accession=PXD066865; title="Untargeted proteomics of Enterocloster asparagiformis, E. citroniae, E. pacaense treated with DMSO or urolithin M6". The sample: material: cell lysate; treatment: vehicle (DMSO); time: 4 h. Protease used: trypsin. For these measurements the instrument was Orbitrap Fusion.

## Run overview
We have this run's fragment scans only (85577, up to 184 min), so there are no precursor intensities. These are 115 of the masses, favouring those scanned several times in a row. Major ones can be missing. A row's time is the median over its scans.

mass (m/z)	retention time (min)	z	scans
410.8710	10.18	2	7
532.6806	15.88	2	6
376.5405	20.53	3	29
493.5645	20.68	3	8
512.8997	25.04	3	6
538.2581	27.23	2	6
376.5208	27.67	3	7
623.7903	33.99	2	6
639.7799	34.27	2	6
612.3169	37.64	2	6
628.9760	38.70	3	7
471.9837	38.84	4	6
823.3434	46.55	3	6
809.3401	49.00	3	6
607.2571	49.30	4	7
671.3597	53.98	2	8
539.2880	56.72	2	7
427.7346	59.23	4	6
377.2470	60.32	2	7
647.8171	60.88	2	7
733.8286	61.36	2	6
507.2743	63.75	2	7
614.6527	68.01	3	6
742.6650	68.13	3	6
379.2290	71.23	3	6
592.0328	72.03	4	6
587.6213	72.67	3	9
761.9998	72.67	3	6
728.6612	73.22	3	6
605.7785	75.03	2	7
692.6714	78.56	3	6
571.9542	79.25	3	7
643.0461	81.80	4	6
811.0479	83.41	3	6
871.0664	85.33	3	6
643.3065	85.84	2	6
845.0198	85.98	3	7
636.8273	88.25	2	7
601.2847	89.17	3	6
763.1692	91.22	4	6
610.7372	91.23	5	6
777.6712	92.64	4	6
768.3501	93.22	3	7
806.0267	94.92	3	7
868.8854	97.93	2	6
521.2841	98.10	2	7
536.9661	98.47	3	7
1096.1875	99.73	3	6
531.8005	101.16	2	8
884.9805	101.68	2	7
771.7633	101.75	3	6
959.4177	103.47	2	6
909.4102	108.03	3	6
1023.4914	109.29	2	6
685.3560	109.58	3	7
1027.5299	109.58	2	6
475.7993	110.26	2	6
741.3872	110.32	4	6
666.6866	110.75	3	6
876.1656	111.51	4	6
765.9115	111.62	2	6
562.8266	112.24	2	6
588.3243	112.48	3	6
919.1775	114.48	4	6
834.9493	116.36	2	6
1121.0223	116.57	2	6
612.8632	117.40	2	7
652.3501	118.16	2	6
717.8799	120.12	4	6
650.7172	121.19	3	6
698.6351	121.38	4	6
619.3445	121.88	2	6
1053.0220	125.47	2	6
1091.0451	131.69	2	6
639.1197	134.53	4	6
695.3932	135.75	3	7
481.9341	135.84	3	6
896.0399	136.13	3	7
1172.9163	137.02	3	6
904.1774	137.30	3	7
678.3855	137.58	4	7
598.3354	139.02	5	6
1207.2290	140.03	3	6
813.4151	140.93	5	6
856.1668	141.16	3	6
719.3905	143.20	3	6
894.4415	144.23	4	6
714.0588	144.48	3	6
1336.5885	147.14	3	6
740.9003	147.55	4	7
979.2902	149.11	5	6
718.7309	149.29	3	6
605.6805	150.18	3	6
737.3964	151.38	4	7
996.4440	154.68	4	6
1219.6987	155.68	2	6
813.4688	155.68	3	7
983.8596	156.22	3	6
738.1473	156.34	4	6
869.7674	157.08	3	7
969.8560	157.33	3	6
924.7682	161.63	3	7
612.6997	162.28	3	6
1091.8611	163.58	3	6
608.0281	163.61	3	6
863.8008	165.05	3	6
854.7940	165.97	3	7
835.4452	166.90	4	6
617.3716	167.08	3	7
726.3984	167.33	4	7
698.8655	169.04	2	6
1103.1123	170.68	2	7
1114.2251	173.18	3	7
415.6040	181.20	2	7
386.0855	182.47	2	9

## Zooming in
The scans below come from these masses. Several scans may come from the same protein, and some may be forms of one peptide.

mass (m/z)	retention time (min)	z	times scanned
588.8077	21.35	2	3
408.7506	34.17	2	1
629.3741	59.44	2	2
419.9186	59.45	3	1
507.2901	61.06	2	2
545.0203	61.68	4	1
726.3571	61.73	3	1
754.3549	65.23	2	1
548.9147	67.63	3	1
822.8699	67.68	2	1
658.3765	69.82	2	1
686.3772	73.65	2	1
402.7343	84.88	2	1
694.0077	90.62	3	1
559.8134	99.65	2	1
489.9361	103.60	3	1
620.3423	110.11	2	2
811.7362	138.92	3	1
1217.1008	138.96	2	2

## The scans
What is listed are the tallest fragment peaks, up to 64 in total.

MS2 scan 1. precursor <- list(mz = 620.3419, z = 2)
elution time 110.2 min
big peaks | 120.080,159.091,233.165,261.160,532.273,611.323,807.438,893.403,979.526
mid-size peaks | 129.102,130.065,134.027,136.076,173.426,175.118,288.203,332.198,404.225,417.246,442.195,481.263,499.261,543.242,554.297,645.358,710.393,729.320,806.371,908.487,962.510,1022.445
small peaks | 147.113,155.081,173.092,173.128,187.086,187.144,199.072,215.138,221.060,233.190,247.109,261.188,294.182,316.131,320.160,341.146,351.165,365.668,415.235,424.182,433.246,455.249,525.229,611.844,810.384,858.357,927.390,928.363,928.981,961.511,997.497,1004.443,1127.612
Candidate: LFATPVGPYFK
Posterior probability: 0.99
Other candidates: none
Fragment assignments:
147.113 y1
294.182 y2
554.297 y4
611.323 y5
710.393 y6
807.438 y7
404.225 y7(2+)
908.487 y8
979.526 y9
261.160 b2
332.198 b3
433.246 b4
129.102 y1-H2O
961.511 y9-H2O
962.510 y9-NH3
481.263 y9-H2O(2+)
415.235 b4-H2O
233.165 a2
155.081 internal-GP
173.092 internal-AT
320.160 internal-FAT
120.080 imm. F
136.076 imm. Y

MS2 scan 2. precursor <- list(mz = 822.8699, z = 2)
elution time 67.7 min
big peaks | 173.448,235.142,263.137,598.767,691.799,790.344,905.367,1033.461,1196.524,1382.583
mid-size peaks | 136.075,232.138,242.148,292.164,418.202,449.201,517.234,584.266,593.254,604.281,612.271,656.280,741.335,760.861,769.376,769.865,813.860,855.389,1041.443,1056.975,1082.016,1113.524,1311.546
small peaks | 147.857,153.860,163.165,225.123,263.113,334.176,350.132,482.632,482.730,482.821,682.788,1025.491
Candidate: YVADYKDGEWGEGR
Posterior probability: 0.99
Other candidates: none
Fragment assignments:
232.138 y2
418.202 y4
604.281 y5
790.344 y7
905.367 y8
1033.461 y9
517.234 y9(2+)
1196.524 y10
598.767 y10(2+)
1311.546 y11
656.280 y11(2+)
1382.583 y12
691.799 y12(2+)
741.335 y13(2+)
263.137 b2
334.176 b3
449.201 b4
612.271 b5
855.389 b7
1041.443 b9
682.788 y12-H2O(2+)
235.142 a2
584.266 a5
813.860 p-H2O(2+)
292.164 internal-YK
350.132 internal-ADY
136.075 imm. Y

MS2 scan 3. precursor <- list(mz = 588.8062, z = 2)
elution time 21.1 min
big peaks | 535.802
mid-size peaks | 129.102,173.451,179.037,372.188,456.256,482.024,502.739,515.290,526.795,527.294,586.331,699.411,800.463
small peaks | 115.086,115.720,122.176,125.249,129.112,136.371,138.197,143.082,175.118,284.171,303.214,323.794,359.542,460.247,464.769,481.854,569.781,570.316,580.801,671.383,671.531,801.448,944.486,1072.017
Candidate: unassigned

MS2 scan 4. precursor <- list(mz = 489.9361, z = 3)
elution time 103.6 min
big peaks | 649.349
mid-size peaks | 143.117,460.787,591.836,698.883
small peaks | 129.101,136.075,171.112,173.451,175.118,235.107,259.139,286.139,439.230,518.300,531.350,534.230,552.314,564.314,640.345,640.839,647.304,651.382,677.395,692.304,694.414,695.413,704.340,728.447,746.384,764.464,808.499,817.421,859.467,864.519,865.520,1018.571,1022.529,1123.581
Candidate: AVDFDRIVLYTR
Posterior probability: 0.99
Other candidates: none
Fragment assignments:
175.118 y1
439.230 y3
552.314 y4
651.382 y5
764.464 y6
460.787 y7(2+)
518.300 y8(2+)
591.836 y9(2+)
649.349 y10(2+)
698.883 y11(2+)
171.112 b2
286.139 b3
704.340 b6
817.421 b7
259.139 y2-NH3
1018.571 y8-NH3
640.345 y10-H2O(2+)
640.839 y10-NH3(2+)
143.117 a2
534.230 internal-DFDR
136.075 imm. Y

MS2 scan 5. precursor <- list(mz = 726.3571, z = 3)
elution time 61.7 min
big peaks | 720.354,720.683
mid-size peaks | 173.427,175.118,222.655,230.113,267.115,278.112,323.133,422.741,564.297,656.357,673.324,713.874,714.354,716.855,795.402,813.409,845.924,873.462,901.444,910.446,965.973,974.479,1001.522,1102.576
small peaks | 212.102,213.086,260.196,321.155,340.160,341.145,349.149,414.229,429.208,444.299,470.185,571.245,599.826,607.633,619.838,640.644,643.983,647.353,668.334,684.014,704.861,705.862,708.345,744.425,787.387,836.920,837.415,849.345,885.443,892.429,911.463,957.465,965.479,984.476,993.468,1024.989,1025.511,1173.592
Candidate: QTQETYDLAPADREDIRR
Posterior probability: 0.99
Other candidates: none
Fragment assignments:
175.118 y1
444.299 y3
222.655 y3(2+)
422.741 y6(2+)
564.297 y9(2+)
599.826 y10(2+)
656.357 y11(2+)
713.874 y12(2+)
795.402 y13(2+)
845.924 y14(2+)
910.446 y15(2+)
974.479 y16(2+)
1024.989 y17(2+)
230.113 b2
414.229 y6-NH3(2+)
647.353 y11-H2O(2+)
704.861 y12-H2O(2+)
836.920 y14-H2O(2+)
837.415 y14-NH3(2+)
901.444 y15-H2O(2+)
965.479 y16-H2O(2+)
965.973 y16-NH3(2+)
212.102 b2-H2O
213.086 b2-NH3
340.160 b3-H2O
341.145 b3-NH3
470.185 b4-NH3
571.245 b5-NH3
993.468 b17-NH3(2+)
720.354 p-H2O(3+)
720.683 p-NH3(3+)

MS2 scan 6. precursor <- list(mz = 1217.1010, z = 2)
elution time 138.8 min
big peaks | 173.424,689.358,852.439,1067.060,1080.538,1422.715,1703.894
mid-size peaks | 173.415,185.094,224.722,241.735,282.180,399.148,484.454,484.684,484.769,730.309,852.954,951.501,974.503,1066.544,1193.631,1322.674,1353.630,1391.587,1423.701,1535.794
Candidate: ADDPSPFPALTQIEVYGTEVQR
Posterior probability: 0.90
Other candidates: none
Fragment assignments:
689.358 y6
951.501 y8
1080.538 y9
1193.631 y10
1422.715 y12
1535.794 y13
1703.894 y15
852.439 y15(2+)
974.503 y17(2+)
1066.544 y19(2+)
399.148 b4
730.309 b7
282.180 internal-PAL

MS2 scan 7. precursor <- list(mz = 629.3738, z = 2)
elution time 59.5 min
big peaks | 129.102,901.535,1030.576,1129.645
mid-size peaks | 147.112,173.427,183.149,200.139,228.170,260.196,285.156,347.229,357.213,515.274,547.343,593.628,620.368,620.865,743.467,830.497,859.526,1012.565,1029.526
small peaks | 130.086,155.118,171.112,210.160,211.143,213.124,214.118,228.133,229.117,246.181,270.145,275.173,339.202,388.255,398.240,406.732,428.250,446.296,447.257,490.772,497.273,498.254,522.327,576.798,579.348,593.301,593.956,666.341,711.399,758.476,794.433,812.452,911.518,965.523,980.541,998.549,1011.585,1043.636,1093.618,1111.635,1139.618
Candidate: KVEASPVTVSIK
Posterior probability: 0.99
Other candidates: none
Fragment assignments:
147.112 y1
260.196 y2
347.229 y3
446.296 y4
547.343 y5
743.467 y7
830.497 y8
901.535 y9
1030.576 y10
1129.645 y11
228.170 b2
357.213 b3
428.250 b4
711.399 b7
812.452 b8
406.732 b8(2+)
911.518 b9
998.549 b10
1111.635 b11
129.102 y1-H2O
130.086 y1-NH3
1012.565 y10-H2O
210.160 b2-H2O
211.143 b2-NH3
339.202 b3-H2O
497.273 b5-H2O
498.254 b5-NH3
794.433 b8-H2O
447.257 b9-H2O(2+)
980.541 b10-H2O
490.772 b10-H2O(2+)
1093.618 b11-H2O
620.368 p-H2O(2+)
620.865 p-NH3(2+)
229.117 internal-VE

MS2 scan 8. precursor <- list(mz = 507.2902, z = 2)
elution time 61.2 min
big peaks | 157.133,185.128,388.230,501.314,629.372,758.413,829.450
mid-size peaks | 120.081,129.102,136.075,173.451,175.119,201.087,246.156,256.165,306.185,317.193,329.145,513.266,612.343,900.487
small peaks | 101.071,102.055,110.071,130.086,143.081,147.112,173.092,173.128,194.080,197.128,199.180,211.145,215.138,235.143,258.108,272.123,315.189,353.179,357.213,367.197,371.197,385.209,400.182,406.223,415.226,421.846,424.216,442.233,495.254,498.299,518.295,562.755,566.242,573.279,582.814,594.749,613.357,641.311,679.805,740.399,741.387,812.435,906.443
Candidate: LAAEQLAAAR
Posterior probability: 0.99
Other candidates: none
Fragment assignments:
175.119 y1
246.156 y2
317.193 y3
388.230 y4
501.314 y5
629.372 y6
315.189 y6(2+)
758.413 y7
829.450 y8
415.226 y8(2+)
900.487 y9
185.128 b2
256.165 b3
385.209 b4
513.266 b5
612.343 y6-NH3
740.399 y7-H2O
741.387 y7-NH3
406.223 y8-H2O(2+)
442.233 y9-NH3(2+)
367.197 b4-H2O
495.254 b5-H2O
157.133 a2
357.213 a4
143.081 internal-AA
173.092 internal-AE-CO
201.087 internal-AE
258.108 internal-EQ
272.123 internal-AAE
329.145 internal-AEQ
400.182 internal-AAEQ
101.071 imm. Q
102.055 imm. E

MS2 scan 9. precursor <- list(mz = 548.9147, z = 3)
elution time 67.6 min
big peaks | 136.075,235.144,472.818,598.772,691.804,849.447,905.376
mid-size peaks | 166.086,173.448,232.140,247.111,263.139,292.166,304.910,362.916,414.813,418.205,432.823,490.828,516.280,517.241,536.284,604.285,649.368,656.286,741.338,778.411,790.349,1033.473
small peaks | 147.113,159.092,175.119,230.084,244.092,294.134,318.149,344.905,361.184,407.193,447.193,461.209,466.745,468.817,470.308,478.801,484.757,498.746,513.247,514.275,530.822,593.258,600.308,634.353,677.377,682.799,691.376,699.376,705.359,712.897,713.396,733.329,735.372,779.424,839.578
The same neutral mass as scan 2, at another charge and at about the same time. Recurring here: that scan's y7, y8, y9, y9(2+), y10(2+), y11(2+), y12(2+) and y13(2+).
Candidate: YVADYKDGEWGEGR
Posterior probability: 0.99
Other candidates: none
Fragment assignments:
175.119 y1
232.140 y2
361.184 y3
418.205 y4
604.285 y5
733.329 y6
790.349 y7
905.376 y8
1033.473 y9
517.241 y9(2+)
598.772 y10(2+)
656.286 y11(2+)
691.804 y12(2+)
741.338 y13(2+)
263.139 b2
294.134 y5-NH3(2+)
682.799 y12-H2O(2+)
235.144 a2
244.092 internal-GEG
292.166 internal-YK
407.193 internal-DYK
136.075 imm. Y
159.092 imm. W

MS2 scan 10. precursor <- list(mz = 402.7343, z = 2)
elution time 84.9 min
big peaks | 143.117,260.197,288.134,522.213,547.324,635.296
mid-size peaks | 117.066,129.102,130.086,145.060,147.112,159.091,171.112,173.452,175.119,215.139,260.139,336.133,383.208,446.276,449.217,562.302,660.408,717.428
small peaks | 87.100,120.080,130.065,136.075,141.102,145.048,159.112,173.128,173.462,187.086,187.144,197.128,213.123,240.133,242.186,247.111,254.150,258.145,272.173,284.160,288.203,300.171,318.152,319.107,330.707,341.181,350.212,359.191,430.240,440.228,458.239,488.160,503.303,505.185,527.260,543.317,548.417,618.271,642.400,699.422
Candidate: SGITWLK
Posterior probability: 0.99
Other candidates: none
Fragment assignments:
147.112 y1
260.197 y2
446.276 y3
547.324 y4
660.408 y5
330.707 y5(2+)
717.428 y6
145.060 b2
258.145 b3
359.191 b4
129.102 y1-H2O
130.086 y1-NH3
242.186 y2-H2O
642.400 y5-H2O
699.422 y6-H2O
350.212 y6-H2O(2+)
240.133 b3-H2O
341.181 b4-H2O
527.260 b5-H2O
117.066 a2
143.117 internal-GI-CO
171.112 internal-GI
187.144 internal-IT-CO
197.128 internal-IT-H2O
215.139 internal-IT
260.139 internal-TW-CO
272.173 internal-WL-CO
288.134 internal-TW
300.171 internal-WL
458.239 internal-GITW
159.091 imm. W

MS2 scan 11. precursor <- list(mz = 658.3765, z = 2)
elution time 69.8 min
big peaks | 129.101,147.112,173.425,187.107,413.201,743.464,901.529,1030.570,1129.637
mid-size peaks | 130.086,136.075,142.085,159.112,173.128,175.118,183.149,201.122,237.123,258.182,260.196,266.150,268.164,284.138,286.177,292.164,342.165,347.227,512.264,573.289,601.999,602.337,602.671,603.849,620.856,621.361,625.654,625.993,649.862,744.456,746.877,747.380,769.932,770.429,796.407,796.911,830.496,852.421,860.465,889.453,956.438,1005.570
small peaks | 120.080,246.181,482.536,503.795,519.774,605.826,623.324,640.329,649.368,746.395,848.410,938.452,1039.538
Relative to scan 7, this peptide measures about 58.01 Da heavier. The peaks in common include scan 7's y1, y2, y3, y7, y8, y9, y10 and y11. Shifted by that mass: that scan's b2 to 286.177.
Candidate: K[Carboxymethyl]VEASPVTVSIK
Posterior probability: 0.75
Other candidates: none
Fragment assignments:
147.112 y1
260.196 y2
347.227 y3
743.464 y7
830.496 y8
901.529 y9
1030.570 y10
1129.637 y11
286.177 b2
573.289 b5
129.101 y1-H2O
130.086 y1-NH3
268.164 b2-H2O
1039.538 b10-NH3
519.774 b10-H2O(2+)
159.112 a1
258.182 a2
649.368 p-H2O(2+)
649.862 p-NH3(2+)

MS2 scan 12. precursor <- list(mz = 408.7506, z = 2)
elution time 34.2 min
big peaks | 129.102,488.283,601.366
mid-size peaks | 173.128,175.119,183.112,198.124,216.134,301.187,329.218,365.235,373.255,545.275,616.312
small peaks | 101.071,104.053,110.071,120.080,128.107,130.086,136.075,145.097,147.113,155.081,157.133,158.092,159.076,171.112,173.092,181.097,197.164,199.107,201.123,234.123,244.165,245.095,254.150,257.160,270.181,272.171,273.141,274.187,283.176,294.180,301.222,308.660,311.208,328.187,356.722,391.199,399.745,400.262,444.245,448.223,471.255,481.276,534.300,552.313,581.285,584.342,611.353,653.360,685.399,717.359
Candidate: SKIDVVR
Posterior probability: 0.98
Other candidates: none
Fragment assignments:
175.119 y1
274.187 y2
373.255 y3
488.283 y4
601.366 y5
301.187 y5(2+)
365.235 y6(2+)
216.134 b2
329.218 b3
444.245 b4
158.092 y1-NH3
257.160 y2-NH3
471.255 y4-NH3
584.342 y5-NH3
356.722 y6-NH3(2+)
198.124 b2-H2O
199.107 b2-NH3
311.208 b3-H2O
301.222 a3
399.745 p-H2O(2+)
328.187 internal-IDV

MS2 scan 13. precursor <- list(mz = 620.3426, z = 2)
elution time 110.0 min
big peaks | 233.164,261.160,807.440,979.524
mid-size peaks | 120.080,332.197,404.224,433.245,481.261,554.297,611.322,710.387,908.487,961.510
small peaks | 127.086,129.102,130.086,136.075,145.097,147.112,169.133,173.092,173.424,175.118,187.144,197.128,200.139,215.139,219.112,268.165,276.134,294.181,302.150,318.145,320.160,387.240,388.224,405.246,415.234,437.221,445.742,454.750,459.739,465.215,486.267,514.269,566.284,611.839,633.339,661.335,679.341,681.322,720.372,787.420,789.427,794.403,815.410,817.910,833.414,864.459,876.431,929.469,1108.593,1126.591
Same precursor as scan 1 and at about the same time. Recurring here: scan 1's y2, y4, y5, y6, y7, y7(2+), y8 and y9.
Candidate: LFATPVGPYFK
Posterior probability: 0.99
Other candidates: none
Fragment assignments:
147.112 y1
294.181 y2
554.297 y4
611.322 y5
710.387 y6
807.440 y7
404.224 y7(2+)
908.487 y8
454.750 y8(2+)
979.524 y9
1126.591 y10
261.160 b2
332.197 b3
433.245 b4
129.102 y1-H2O
130.086 y1-NH3
445.742 y8-H2O(2+)
961.510 y9-H2O
481.261 y9-H2O(2+)
415.234 b4-H2O
233.164 a2
405.246 a4
145.097 internal-AT-CO
169.133 internal-PV-CO
173.092 internal-AT
197.128 internal-PV
219.112 internal-FA
302.150 internal-FAT-H2O
318.145 internal-GPY
320.160 internal-FAT
465.215 internal-GPYF
514.269 internal-PVGPY
661.335 internal-PVGPYF
120.080 imm. F
136.075 imm. Y

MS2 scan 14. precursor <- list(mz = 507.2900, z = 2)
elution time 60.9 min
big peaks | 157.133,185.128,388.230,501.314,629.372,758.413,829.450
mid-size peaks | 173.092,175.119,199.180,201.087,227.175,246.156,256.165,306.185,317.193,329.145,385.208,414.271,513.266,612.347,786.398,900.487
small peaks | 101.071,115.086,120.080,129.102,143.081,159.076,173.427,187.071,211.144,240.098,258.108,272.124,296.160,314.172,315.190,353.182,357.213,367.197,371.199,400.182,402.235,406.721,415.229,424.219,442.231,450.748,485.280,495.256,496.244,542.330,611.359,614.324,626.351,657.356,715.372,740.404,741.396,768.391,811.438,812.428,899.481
The same precursor as scan 8 and at about the same time. Recurring here: that scan's y4, y5, y6, y6(2+), y7, y8, y8(2+) and y9.
Candidate: LAAEQLAAAR
Posterior probability: 0.99
Other candidates: none
Fragment assignments:
175.119 y1
246.156 y2
317.193 y3
388.230 y4
501.314 y5
629.372 y6
315.190 y6(2+)
758.413 y7
829.450 y8
415.229 y8(2+)
900.487 y9
450.748 y9(2+)
185.128 b2
256.165 b3
385.208 b4
513.266 b5
626.351 b6
371.199 y4-NH3
612.347 y6-NH3
740.404 y7-H2O
811.438 y8-H2O
812.428 y8-NH3
406.721 y8-NH3(2+)
442.231 y9-NH3(2+)
367.197 b4-H2O
495.256 b5-H2O
496.244 b5-NH3
157.133 a2
357.213 a4
115.086 internal-AA-CO
143.081 internal-AA
173.092 internal-AE-CO
201.087 internal-AE
240.098 internal-EQ-H2O
258.108 internal-EQ
272.124 internal-AAE
329.145 internal-AEQ
400.182 internal-AAEQ
101.071 imm. Q
Probable second peptide in the scan: LLEDGAPAVK/2 at m/z 506.79, with b2 227.175, y4 414.271, y6 542.330, y7 657.356, y8 786.398, y9 899.481

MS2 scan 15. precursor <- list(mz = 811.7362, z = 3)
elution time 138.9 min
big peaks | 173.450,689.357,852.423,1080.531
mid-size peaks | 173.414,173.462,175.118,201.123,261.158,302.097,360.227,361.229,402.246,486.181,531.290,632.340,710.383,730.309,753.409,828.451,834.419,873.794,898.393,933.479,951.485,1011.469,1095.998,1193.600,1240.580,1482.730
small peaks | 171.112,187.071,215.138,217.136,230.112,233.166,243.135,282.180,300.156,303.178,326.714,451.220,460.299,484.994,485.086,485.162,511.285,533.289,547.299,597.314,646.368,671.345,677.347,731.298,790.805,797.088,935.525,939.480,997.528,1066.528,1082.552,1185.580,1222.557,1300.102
Same neutral mass as scan 6, in a different charge state and at about the same time. Recurring here: scan 6's b7, y6, y8 and y9.
Candidate: ADDPSPFPALTQIEVYGTEVQR
Posterior probability: 0.99
Other candidates: none
Fragment assignments:
175.118 y1
303.178 y2
402.246 y3
531.290 y4
632.340 y5
689.357 y6
852.423 y7
951.485 y8
1080.531 y9
1193.600 y10
597.314 y10(2+)
187.071 b2
302.097 b3
486.181 b5
730.309 b7
898.393 b9
1011.469 b10
1240.580 b12
1482.730 b14
671.345 y6-H2O
834.419 y7-H2O
933.479 y8-H2O
1222.557 b12-H2O
215.138 internal-LT
230.112 internal-TQ
243.135 internal-IE
282.180 internal-PAL
511.285 internal-PALTQ

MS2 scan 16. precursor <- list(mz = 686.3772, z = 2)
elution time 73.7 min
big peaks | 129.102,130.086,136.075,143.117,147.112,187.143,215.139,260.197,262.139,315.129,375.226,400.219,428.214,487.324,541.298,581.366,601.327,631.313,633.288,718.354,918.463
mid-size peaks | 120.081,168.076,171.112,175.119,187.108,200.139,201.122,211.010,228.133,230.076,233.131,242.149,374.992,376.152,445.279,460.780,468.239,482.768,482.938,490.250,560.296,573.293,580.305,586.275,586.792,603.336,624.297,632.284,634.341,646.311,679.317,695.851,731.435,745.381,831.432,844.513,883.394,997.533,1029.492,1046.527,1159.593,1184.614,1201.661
Candidate: AVNDQLKLDIDK
Posterior probability: 0.99
Other candidates: none
Fragment assignments:
147.112 y1
262.139 y2
375.226 y3
490.250 y4
603.336 y5
731.435 y6
844.513 y7
1201.661 y10
601.327 y10(2+)
171.112 b2
997.533 b9
129.102 y1-H2O
130.086 y1-NH3
1184.614 y10-NH3
624.297 b6-NH3
143.117 a2
Probable second peptide in the scan: TLIQSLSGGNQQK/2 at m/z 687.37, with b2 215.139, y6 631.313, y7 718.354, y8 831.432, y9 918.463, y10 1046.527

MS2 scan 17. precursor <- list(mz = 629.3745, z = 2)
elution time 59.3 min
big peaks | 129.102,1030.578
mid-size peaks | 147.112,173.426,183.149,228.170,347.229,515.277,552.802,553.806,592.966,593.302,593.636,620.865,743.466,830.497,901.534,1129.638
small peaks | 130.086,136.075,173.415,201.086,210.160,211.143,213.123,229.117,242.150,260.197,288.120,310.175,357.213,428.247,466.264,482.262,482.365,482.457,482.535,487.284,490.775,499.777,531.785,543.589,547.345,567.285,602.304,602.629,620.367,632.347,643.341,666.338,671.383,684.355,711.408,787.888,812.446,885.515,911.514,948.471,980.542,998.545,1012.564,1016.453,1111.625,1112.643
Same precursor as scan 7 and at about the same time. Recurring here: that scan's y2, y3, y5, y7, y8, y9, y10 and y11.
Candidate: KVEASPVTVSIK
Posterior probability: 0.99
Other candidates: none
Fragment assignments:
147.112 y1
260.197 y2
347.229 y3
547.345 y5
743.466 y7
830.497 y8
901.534 y9
1030.578 y10
1129.638 y11
228.170 b2
357.213 b3
428.247 b4
515.277 b5
711.408 b7
812.446 b8
911.514 b9
998.545 b10
499.777 b10(2+)
1111.625 b11
129.102 y1-H2O
130.086 y1-NH3
1012.564 y10-H2O
210.160 b2-H2O
211.143 b2-NH3
980.542 b10-H2O
490.775 b10-H2O(2+)
487.284 a5
620.367 p-H2O(2+)
620.865 p-NH3(2+)
201.086 internal-EA
229.117 internal-VE
288.120 internal-EAS

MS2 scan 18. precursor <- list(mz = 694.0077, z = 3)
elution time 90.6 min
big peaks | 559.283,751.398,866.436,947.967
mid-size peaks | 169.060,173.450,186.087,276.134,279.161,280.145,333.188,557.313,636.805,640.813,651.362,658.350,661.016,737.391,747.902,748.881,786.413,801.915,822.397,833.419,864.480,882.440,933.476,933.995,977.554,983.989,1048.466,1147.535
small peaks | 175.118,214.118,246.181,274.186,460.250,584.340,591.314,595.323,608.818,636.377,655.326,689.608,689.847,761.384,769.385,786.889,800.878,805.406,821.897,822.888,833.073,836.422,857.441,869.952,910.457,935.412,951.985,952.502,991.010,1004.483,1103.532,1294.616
Candidate: GQYEEGDRIVFQVPETGR
Posterior probability: 0.99
Other candidates: none
Fragment assignments:
175.118 y1
333.188 y3
559.283 y5
280.145 y5(2+)
658.350 y6
786.413 y7
933.476 y8
737.391 y13(2+)
801.915 y14(2+)
866.436 y15(2+)
947.967 y16(2+)
186.087 b2
1048.466 b9
1147.535 b10
769.385 y7-NH3
169.060 b2-NH3
276.134 internal-FQ

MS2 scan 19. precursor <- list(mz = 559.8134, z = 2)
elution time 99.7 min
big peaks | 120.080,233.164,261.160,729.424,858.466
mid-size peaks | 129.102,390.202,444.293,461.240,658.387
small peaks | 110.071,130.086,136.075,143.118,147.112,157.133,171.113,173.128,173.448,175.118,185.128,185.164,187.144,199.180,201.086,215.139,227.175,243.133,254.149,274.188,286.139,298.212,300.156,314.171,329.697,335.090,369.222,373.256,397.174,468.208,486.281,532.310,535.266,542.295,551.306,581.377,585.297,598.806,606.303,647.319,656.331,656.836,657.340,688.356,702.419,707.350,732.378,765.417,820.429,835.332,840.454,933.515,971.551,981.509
Candidate: FLEAVDAVVR
Posterior probability: 0.99
Other candidates: none
Fragment assignments:
175.118 y1
274.188 y2
373.256 y3
444.293 y4
658.387 y6
329.697 y6(2+)
729.424 y7
858.466 y8
971.551 y9
486.281 y9(2+)
261.160 b2
390.202 b3
461.240 b4
840.454 y8-H2O
542.295 b5-H2O
233.164 a2
551.306 p-NH3(2+)
143.118 internal-AV-CO
171.113 internal-AV
201.086 internal-EA
215.139 internal-LE-CO
243.133 internal-LE
286.139 internal-AVD
300.156 internal-EAV
314.171 internal-LEA
120.080 imm. F

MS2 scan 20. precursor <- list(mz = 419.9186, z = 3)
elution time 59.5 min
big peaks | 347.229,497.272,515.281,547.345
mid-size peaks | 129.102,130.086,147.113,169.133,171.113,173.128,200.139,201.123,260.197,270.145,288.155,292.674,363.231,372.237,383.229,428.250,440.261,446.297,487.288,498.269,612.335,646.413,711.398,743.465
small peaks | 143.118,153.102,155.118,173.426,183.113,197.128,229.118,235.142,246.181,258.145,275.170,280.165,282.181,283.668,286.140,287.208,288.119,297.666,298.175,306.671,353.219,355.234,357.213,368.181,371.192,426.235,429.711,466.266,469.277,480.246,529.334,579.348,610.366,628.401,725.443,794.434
Same neutral mass as scan 17, in a different charge state and at about the same time. Shared peaks include that scan's b4, b5, b7, y1, y2, y3, y5 and y7.
Candidate: KVEASPVTVSIK
Posterior probability: 0.99
Other candidates: none
Fragment assignments:
147.113 y1
260.197 y2
347.229 y3
446.297 y4
547.345 y5
646.413 y6
743.465 y7
372.237 y7(2+)
357.213 b3
428.250 b4
515.281 b5
258.145 b5(2+)
612.335 b6
306.671 b6(2+)
711.398 b7
129.102 y1-H2O
130.086 y1-NH3
529.334 y5-H2O
628.401 y6-H2O
363.231 y7-H2O(2+)
497.272 b5-H2O
297.666 b6-H2O(2+)
794.434 b8-H2O
487.288 a5
169.133 internal-PV-CO
173.128 internal-VT-CO
183.113 internal-VT-H2O
197.128 internal-PV
201.123 internal-VT
229.118 internal-VE
270.145 internal-TVS-H2O
280.165 internal-PVT-H2O
288.119 internal-EAS
288.155 internal-TVS
298.175 internal-PVT

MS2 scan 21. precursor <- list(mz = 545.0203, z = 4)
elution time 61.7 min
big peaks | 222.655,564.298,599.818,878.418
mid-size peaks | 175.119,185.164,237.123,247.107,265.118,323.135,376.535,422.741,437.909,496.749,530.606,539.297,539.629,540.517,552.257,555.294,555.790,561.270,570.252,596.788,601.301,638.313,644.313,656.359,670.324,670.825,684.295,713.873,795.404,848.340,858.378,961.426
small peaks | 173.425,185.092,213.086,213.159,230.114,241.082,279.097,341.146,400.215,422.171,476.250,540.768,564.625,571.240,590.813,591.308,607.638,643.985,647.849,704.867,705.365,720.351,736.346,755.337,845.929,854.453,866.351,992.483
The same neutral mass as scan 5, in a different charge state and at about the same time. Shared peaks include scan 5's y3(2+), y6(2+), y9(2+), y10(2+), y11(2+), y12(2+), y13(2+) and y14(2+).
Candidate: QTQETYDLAPADREDIRR
Posterior probability: 0.99
Other candidates: none
Fragment assignments:
175.119 y1
222.655 y3(2+)
422.741 y6(2+)
564.298 y9(2+)
376.535 y9(3+)
599.818 y10(2+)
400.215 y10(3+)
656.359 y11(2+)
437.909 y11(3+)
713.873 y12(2+)
476.250 y12(3+)
795.404 y13(2+)
530.606 y13(3+)
845.929 y14(2+)
230.114 b2
866.351 b7
555.294 y9-H2O(2+)
555.790 y9-NH3(2+)
590.813 y10-H2O(2+)
591.308 y10-NH3(2+)
647.849 y11-NH3(2+)
704.867 y12-H2O(2+)
705.365 y12-NH3(2+)
213.086 b2-NH3
341.146 b3-NH3
570.252 b5-H2O
571.240 b5-NH3
848.340 b7-H2O
961.426 b8-H2O
736.346 b13-H2O(2+)
858.378 b15-H2O(2+)
540.517 p-H2O(4+)
540.768 p-NH3(4+)
237.123 internal-TY-CO
247.107 internal-TY-H2O
265.118 internal-TY
279.097 internal-YD
684.295 internal-PADRED

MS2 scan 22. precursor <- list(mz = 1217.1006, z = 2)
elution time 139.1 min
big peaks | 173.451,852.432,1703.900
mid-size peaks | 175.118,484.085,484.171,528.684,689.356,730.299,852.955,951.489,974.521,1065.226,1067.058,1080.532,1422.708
The same neutral mass as scan 15, at another charge and at about the same time. Recurring here: scan 15's b7, y1, y6, y7, y8 and y9.
Candidate: ADDPSPFPALTQIEVYGTEVQR
Posterior probability: 0.90
Other candidates: none
Fragment assignments:
175.118 y1
689.356 y6
852.432 y7
951.489 y8
1080.532 y9
1422.708 y12
1703.900 y15
974.521 y17(2+)
730.299 b7

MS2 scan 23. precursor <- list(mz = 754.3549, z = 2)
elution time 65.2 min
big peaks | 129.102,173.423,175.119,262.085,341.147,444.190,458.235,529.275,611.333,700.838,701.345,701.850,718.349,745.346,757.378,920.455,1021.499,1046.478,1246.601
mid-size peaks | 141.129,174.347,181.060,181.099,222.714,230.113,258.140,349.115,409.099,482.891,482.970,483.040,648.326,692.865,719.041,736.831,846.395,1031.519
Candidate: QTQETYDLAPADR
Posterior probability: 0.99
Other candidates: none
Fragment assignments:
175.119 y1
458.235 y4
529.275 y5
757.378 y7
920.455 y8
1021.499 y9
230.113 b2
341.147 b3-NH3
745.346 p-H2O(2+)

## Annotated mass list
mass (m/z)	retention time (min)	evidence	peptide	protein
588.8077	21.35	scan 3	unlabelled	-
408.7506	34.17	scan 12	SKIDVVR	GatB/YqeY domain-containing protein (A0AA41FAQ1)
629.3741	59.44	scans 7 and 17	KVEASPVTVSIK	rplI
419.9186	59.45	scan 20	KVEASPVTVSIK	rplI
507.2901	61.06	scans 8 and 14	LAAEQLAAAR	rplI
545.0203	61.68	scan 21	QTQETYDLAPADREDIRR	GatB/YqeY domain-containing protein (A0AA41FAQ1)
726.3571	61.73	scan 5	QTQETYDLAPADREDIRR	GatB/YqeY domain-containing protein (A0AA41FAQ1)
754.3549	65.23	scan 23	QTQETYDLAPADR	GatB/YqeY domain-containing protein (A0AA41FAQ1)
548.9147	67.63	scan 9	YVADYKDGEWGEGR	ilvE
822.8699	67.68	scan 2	YVADYKDGEWGEGR	ilvE
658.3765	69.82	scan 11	K[Carboxymethyl]VEASPVTVSIK (uncertain)	rplI, if the peptide is right
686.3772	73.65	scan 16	AVNDQLKLDIDK	rplI
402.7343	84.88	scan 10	SGITWLK	Carbohydrate-binding protein (C0D5G5)
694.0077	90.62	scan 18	GQYEEGDRIVFQVPETGR	Carbohydrate-binding protein (C0D5G5)
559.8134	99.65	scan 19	FLEAVDAVVR	ilvE
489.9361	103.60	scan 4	AVDFDRIVLYTR	Carbohydrate-binding protein (C0D5G5)
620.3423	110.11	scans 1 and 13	LFATPVGPYFK	ilvE
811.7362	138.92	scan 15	ADDPSPFPALTQIEVYGTEVQR	Carbohydrate-binding protein (C0D5G5)
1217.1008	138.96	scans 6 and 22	ADDPSPFPALTQIEVYGTEVQR	Carbohydrate-binding protein (C0D5G5)

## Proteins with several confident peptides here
- Scans 1, 2, 9, 13 and 19: 3 peptides of branched-chain-amino-acid transaminase (ilvE, C0CTX8, [Clostridium] asparagiforme). These scans cover residues 27-40, 105-114 and 154-164 of its 346 residues.
- Scans 4, 6, 10, 15, 18 and 22: 4 peptides of Carbohydrate-binding protein (CLOSTASPAR_04511, C0D5G5, [Clostridium] asparagiforme). These scans cover residues 30-47, 179-190, 230-236 and 243-264 of its 264 residues.
- Scans 5, 12, 21 and 23: 3 peptides of GatB/YqeY domain-containing protein (ABID13_000234, A0AA41FAQ1, Enterocloster citroniae). These scans cover residues 2-8 and 59-76 of its 148 residues.
- Scans 7, 8, 14, 16, 17 and 20: 3 peptides of Large ribosomal subunit protein bL9 (rplI, C0CUJ5, [Clostridium] asparagiforme). These scans cover residues 57-66, 71-82 and 101-112 of its 148 residues. Scan 11 may belong here too.